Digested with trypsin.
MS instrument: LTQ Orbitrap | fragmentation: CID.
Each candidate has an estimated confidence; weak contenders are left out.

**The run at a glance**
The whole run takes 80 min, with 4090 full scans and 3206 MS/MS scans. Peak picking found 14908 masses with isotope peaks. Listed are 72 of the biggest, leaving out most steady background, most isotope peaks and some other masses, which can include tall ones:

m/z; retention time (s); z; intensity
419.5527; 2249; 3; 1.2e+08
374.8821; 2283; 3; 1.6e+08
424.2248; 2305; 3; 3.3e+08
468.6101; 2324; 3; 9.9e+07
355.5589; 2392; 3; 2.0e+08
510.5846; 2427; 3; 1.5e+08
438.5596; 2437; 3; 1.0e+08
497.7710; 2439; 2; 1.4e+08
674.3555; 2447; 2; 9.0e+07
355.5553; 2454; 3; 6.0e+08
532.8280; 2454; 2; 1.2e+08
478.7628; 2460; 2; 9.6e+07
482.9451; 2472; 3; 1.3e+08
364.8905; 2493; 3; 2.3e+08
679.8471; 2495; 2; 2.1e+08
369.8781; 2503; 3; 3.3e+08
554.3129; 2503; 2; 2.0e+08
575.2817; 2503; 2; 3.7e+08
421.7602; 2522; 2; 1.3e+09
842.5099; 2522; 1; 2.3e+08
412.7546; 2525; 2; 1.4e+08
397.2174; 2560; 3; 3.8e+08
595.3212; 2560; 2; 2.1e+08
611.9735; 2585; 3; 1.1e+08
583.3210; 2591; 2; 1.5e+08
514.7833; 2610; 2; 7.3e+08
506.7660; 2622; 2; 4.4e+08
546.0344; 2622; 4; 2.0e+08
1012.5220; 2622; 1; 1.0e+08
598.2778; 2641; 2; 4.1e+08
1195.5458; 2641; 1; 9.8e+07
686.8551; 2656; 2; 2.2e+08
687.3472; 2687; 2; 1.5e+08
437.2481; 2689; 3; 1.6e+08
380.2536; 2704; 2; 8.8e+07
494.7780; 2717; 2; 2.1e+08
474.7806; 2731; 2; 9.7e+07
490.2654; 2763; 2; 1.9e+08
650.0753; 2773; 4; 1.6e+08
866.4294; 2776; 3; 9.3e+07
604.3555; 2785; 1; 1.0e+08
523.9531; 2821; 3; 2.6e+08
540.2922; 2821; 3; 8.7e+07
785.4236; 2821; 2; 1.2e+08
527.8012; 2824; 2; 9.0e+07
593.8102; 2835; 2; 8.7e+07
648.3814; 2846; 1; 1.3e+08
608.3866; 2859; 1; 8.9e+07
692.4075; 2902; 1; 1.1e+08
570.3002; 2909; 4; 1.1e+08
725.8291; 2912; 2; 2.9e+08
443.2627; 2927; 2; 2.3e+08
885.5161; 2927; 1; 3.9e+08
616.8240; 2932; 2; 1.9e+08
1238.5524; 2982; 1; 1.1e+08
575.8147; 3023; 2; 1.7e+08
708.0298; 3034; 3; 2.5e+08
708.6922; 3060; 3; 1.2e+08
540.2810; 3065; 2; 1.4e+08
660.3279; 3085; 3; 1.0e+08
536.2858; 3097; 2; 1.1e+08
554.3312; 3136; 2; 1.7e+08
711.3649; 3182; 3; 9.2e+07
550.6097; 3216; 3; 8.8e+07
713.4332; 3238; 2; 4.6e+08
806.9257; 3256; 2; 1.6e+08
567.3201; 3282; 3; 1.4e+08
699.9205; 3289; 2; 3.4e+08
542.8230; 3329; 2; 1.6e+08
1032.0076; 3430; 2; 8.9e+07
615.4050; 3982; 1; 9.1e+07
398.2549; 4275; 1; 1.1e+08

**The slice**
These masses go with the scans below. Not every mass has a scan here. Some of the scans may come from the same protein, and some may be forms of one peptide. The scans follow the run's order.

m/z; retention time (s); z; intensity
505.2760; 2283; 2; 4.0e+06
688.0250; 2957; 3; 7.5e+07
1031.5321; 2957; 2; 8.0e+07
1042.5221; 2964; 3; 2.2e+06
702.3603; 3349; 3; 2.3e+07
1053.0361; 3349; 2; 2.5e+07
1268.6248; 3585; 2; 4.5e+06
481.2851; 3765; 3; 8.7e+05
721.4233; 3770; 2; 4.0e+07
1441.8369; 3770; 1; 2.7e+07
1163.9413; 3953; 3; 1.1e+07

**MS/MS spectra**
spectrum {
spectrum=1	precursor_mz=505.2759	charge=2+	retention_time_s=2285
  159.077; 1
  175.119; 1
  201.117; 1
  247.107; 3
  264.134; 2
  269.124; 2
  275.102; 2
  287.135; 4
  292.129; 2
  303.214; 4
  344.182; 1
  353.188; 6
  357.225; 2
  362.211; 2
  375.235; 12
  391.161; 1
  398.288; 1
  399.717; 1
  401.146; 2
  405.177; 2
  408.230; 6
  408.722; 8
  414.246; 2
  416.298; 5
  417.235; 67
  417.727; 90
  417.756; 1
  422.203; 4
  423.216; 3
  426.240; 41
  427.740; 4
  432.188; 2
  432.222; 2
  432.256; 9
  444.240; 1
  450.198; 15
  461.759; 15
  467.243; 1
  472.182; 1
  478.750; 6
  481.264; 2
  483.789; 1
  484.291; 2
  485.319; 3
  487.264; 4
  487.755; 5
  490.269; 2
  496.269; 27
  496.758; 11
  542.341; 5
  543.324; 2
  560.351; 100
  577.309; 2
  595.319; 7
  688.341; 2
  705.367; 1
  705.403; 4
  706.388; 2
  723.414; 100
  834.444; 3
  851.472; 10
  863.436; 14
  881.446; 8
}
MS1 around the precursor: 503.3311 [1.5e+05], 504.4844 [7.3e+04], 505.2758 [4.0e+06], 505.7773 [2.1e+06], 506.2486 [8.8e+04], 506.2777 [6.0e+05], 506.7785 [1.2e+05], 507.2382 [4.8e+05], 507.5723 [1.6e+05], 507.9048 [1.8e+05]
Suggested sequence: SAQYGSLRK
Est. probability: 99%
Could also be: -
Ions assigned: y2 = 303.214, y3 = 416.298, y5 = 560.351, y6 = 723.414, y6++ = 362.211, y7 = 851.472, y7++ = 426.240, y8++ = 461.759, b2 = 159.077, b3 = 287.135, b4 = 450.198, b8 = 863.436, b8++ = 432.222, y3-H2O = 398.288, y4-H2O = 485.319, y5-H2O = 542.341, y5-NH3 = 543.324, y6-H2O = 705.403, y6-NH3 = 706.388, y7-NH3 = 834.444, y7-H2O++ = 417.235, y7-NH3++ = 417.727, b3-H2O = 269.124, b4-H2O = 432.188, b8-H2O++ = 423.216, a4 = 422.203, precursor-H2O++ = 496.269, precursor-NH3++ = 496.758, internal QY-CO = 264.134, internal QY = 292.129, internal SLR = 357.225, internal GSLR = 414.246

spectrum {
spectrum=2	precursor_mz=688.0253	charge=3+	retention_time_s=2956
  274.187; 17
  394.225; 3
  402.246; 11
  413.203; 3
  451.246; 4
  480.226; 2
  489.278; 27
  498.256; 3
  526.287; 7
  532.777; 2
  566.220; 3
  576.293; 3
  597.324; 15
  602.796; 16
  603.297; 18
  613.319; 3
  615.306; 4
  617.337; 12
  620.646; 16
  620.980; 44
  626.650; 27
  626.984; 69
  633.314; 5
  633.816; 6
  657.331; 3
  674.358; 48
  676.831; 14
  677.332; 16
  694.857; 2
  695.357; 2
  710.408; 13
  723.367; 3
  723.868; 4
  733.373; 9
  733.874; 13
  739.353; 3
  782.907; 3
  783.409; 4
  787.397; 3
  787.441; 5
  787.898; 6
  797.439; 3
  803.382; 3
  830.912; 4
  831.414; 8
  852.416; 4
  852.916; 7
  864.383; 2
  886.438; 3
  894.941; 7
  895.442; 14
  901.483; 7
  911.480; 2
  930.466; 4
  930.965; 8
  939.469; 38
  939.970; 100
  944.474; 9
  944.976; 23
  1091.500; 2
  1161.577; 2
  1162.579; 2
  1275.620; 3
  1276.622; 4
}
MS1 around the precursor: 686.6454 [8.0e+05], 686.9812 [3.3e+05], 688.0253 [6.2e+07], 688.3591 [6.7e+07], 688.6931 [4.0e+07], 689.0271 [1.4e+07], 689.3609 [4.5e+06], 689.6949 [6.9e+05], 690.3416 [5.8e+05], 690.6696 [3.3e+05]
Suggested sequence: AIPSEVLSNSYNLGQSQVR
Est. probability: 99%
Could also be: -
Ions assigned: y2 = 274.187, y3 = 402.246, y4 = 489.278, y5 = 617.337, y6 = 674.358, y7 = 787.441, y7++ = 394.225, y8 = 901.483, y8++ = 451.246, y9++ = 532.777, y10++ = 576.293, y11++ = 633.314, y12++ = 676.831, y13++ = 733.373, y14++ = 782.907, y17++ = 939.469, y17+++ = 626.650, b5 = 498.256, b6 = 597.324, b7 = 710.408, b8 = 797.439, b9 = 911.480, b11 = 1161.577, b12 = 1275.620, y6-NH3 = 657.331, y17-H2O++ = 930.466, y17-NH3++ = 930.965, internal PSEV = 413.203, internal PSEVL = 526.287, internal PSEVLS = 613.319, y11++ 13C = 633.816, y12++ 13C = 677.332, y13++ 13C = 733.874, y14++ 13C = 783.409, b11 13C = 1162.579, b12 13C = 1276.622

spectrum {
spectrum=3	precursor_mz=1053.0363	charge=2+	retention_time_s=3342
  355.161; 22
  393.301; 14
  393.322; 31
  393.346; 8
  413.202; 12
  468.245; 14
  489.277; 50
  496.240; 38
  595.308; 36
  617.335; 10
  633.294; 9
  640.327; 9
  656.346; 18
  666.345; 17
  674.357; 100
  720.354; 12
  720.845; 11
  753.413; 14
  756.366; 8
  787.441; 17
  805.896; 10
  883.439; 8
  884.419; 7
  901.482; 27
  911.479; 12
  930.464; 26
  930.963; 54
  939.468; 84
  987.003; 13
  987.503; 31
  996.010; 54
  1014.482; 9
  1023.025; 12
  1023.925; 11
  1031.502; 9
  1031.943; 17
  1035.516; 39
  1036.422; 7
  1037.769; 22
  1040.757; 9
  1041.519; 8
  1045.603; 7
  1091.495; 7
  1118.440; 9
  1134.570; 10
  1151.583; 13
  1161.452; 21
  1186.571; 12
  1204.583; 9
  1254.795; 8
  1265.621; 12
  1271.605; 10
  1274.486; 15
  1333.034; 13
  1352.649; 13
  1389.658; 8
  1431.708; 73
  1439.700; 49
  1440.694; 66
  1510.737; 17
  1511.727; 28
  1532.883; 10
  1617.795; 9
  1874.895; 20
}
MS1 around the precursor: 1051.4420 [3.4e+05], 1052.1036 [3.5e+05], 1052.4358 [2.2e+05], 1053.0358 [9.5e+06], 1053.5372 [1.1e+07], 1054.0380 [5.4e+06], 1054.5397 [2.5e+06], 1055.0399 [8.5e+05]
Compared with scan 2, this peptide measures about 43.00 Da heavier. The peaks in common include scan 2's y4, y5, y6, y7, y8 and y17++. Shifted by that mass: scan 2's b6 to 640.327, b7 to 753.413, b11 to 1204.583.
Suggested sequence: (carb)-AIPSEVLSNSYNLGQSQVR
Est. probability: 85%
Could also be: -
Ions assigned: y4 = 489.277, y5 = 617.335, y6 = 674.357, y7 = 787.441, y8 = 901.482, y10 = 1151.583, y11 = 1265.621, y12 = 1352.649, y17++ = 939.468, y18++ = 996.010, b6 = 640.327, b7 = 753.413, b10 = 1041.519, b11 = 1204.583, b13 = 1431.708, y6-H2O = 656.346, y17-H2O++ = 930.464, y17-NH3++ = 930.963, y18-H2O++ = 987.003, y18-NH3++ = 987.503, b11-H2O = 1186.571, internal PSEV = 413.202

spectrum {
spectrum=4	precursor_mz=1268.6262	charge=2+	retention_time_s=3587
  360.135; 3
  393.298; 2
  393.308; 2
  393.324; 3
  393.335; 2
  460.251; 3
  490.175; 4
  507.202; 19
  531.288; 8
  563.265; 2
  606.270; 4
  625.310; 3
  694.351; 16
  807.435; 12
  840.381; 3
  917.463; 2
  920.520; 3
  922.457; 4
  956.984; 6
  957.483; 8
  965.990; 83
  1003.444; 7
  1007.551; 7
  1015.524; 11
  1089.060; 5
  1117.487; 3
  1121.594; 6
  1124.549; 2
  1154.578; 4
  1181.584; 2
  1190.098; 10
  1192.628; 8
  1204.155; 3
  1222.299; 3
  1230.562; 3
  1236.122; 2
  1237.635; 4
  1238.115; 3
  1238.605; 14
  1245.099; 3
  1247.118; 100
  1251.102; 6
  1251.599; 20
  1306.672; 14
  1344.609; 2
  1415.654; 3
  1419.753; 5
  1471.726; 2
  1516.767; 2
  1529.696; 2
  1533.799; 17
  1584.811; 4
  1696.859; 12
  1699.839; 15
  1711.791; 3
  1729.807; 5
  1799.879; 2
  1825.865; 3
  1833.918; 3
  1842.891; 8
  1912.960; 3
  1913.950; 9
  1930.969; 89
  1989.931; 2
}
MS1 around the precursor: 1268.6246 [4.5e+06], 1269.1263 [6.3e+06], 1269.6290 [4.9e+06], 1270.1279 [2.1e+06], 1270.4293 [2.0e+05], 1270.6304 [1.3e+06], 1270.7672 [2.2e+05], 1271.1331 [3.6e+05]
Suggested sequence: (carb)-DSDAGDAGKALEELRASLYNEIR
Est. probability: 40%
Could also be: -
Ions assigned: y4 = 531.288, y5 = 694.351, y6 = 807.435, y9 = 1121.594, b14 = 1415.654, b17 = 1729.807, b18 = 1842.891, b22++ = 1181.584, y18-H2O++ = 1015.524, b17-H2O = 1711.791, b18-NH3 = 1825.865

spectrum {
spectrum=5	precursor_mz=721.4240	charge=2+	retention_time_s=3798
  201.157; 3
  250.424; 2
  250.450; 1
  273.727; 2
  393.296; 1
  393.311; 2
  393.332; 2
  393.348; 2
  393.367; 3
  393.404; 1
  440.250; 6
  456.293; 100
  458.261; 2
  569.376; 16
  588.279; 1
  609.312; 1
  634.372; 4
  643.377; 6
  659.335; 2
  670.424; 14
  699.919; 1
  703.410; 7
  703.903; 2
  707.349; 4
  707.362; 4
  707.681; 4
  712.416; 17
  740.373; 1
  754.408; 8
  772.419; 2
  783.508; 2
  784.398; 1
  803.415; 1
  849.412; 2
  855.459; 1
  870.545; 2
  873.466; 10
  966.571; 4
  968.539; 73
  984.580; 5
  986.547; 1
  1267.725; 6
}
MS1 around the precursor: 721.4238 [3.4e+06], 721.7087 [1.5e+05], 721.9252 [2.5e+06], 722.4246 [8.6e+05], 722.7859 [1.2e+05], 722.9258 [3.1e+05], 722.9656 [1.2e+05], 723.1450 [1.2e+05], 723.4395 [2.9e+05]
Suggested sequence: (carb)-ISTLNSLTLPALR
Est. probability: 85%
Could also be: -
Ions assigned: y4 = 456.293, y5 = 569.376, y6 = 670.424, y7 = 783.508, y8 = 870.545, y9 = 984.580, y12++ = 643.377, b4 = 458.261, b6 = 659.335, b7 = 772.419, b8 = 873.466, b9 = 986.547, b12 = 1267.725, y9-H2O = 966.571, y12-H2O++ = 634.372, b4-H2O = 440.250, b7-H2O = 754.408, b8-H2O = 855.459, b9-H2O = 968.539, precursor-H2O++ = 712.416

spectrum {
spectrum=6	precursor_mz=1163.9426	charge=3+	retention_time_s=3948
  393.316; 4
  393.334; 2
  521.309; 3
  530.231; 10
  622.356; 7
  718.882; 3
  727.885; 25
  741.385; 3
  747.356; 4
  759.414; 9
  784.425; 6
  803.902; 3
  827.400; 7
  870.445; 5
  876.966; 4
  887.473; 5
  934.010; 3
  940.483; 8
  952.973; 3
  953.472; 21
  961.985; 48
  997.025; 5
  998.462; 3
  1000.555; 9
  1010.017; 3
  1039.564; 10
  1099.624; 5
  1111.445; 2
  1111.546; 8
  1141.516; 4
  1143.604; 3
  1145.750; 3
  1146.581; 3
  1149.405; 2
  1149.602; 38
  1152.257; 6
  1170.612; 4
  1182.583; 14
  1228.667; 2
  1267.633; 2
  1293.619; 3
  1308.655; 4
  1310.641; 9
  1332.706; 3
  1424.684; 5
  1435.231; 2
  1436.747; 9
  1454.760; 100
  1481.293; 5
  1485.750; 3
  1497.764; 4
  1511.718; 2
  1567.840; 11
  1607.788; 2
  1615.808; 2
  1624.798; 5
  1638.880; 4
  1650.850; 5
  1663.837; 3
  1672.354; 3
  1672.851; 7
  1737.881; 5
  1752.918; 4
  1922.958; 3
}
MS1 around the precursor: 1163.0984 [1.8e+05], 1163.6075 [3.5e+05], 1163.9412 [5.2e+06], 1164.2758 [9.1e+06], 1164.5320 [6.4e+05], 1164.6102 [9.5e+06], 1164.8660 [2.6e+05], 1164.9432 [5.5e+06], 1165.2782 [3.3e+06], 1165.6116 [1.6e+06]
Suggested sequence: (carb)-TNDRPSIGNLAGANSLLNALPEEVIQHTFNLK
Est. probability: 75%
Could also be: -
Ions assigned: y4 = 521.309, y5 = 622.356, y6 = 759.414, y7 = 887.473, y8 = 1000.555, y9 = 1099.624, y10 = 1228.667, y12 = 1454.760, y12++ = 727.885, y13 = 1567.840, y13++ = 784.425, y14 = 1638.880, y15 = 1752.918, y15++ = 876.966, y29+++ = 1039.564, b4 = 530.231, b7 = 827.400, b9 = 998.462, b10 = 1111.546, b11 = 1182.583, b13 = 1310.641, b14 = 1424.684, b15 = 1511.718, b16 = 1624.798, b17 = 1737.881, b19 = 1922.958, b19++ = 961.985, b30++ = 1615.808, b31++ = 1672.354, y7-NH3 = 870.445, y12-H2O = 1436.747, y12-H2O++ = 718.882, b13-NH3 = 1293.619, b15-H2O++ = 747.356, b16-H2O++ = 803.902, b19-H2O++ = 952.973, b19-NH3++ = 953.472, b20-NH3++ = 1010.017, b31-NH3++ = 1663.837, b31++ 13C = 1672.851

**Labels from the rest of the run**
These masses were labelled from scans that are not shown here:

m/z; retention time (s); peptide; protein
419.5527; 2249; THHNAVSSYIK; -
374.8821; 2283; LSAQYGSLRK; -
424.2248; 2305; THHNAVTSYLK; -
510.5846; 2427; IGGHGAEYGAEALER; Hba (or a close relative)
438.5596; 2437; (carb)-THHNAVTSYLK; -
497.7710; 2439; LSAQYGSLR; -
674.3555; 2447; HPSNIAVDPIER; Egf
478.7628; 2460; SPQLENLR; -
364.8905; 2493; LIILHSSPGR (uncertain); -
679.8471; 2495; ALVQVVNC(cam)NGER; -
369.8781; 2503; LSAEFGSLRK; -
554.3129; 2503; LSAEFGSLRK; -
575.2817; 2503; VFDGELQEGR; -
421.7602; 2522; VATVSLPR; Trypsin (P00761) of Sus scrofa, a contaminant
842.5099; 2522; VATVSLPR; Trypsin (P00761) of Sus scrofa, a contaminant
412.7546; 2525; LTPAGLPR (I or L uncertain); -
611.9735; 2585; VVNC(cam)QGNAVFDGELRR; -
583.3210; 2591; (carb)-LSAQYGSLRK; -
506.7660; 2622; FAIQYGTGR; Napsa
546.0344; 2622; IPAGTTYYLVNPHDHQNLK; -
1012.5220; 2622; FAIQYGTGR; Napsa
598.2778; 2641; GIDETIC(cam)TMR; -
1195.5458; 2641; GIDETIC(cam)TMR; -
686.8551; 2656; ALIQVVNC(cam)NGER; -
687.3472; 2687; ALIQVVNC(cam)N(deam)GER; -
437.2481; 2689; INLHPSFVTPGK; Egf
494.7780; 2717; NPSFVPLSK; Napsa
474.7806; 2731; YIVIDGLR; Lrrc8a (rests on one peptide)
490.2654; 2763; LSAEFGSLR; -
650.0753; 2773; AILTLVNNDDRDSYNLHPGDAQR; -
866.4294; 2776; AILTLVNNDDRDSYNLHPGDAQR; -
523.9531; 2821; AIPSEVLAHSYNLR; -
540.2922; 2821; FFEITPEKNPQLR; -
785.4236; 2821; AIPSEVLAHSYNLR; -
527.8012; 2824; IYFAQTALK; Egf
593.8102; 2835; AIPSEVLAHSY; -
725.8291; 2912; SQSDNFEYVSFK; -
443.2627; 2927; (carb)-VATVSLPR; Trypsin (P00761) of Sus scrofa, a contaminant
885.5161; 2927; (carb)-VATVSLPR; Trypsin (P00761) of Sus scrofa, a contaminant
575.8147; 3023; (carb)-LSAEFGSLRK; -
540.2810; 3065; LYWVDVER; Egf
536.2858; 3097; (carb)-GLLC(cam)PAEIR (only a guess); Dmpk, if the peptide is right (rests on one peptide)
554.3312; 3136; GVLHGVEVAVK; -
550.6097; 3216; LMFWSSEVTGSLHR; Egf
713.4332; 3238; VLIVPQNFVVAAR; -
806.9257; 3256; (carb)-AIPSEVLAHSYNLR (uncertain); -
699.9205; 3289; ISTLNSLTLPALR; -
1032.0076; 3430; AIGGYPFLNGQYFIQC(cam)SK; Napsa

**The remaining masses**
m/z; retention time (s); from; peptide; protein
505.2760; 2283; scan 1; SAQYGSLRK; -
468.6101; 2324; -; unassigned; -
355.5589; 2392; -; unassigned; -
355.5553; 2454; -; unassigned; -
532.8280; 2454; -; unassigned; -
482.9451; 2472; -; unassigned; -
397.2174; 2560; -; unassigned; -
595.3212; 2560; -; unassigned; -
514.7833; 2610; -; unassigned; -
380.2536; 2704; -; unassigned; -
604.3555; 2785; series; likely an ethoxylated polymer, in a series with steps of C2H4O; -
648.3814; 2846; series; likely an ethoxylated polymer, in a series with steps of C2H4O; -
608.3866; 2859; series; likely an ethoxylated polymer, in a series with steps of C2H4O; -
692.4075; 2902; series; likely an ethoxylated polymer, in a series with steps of C2H4O; -
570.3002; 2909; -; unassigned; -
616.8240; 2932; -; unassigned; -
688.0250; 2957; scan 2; AIPSEVLSNSYNLGQSQVR; -
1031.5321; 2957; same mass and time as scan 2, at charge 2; AIPSEVLSNSYNLGQSQVR; -
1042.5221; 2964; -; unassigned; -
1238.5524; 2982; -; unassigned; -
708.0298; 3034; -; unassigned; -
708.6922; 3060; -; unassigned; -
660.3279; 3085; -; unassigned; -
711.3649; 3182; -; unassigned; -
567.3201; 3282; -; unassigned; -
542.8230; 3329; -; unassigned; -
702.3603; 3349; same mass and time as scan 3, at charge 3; (carb)-AIPSEVLSNSYNLGQSQVR; -
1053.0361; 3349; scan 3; (carb)-AIPSEVLSNSYNLGQSQVR; -
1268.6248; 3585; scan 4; (carb)-DSDAGDAGKALEELRASLYNEIR (only a guess); -
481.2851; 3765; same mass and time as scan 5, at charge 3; (carb)-ISTLNSLTLPALR; -
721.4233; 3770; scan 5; (carb)-ISTLNSLTLPALR; -
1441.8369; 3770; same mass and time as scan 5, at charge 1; (carb)-ISTLNSLTLPALR; -
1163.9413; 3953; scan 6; (carb)-TNDRPSIGNLAGANSLLNALPEEVIQHTFNLK (uncertain); -
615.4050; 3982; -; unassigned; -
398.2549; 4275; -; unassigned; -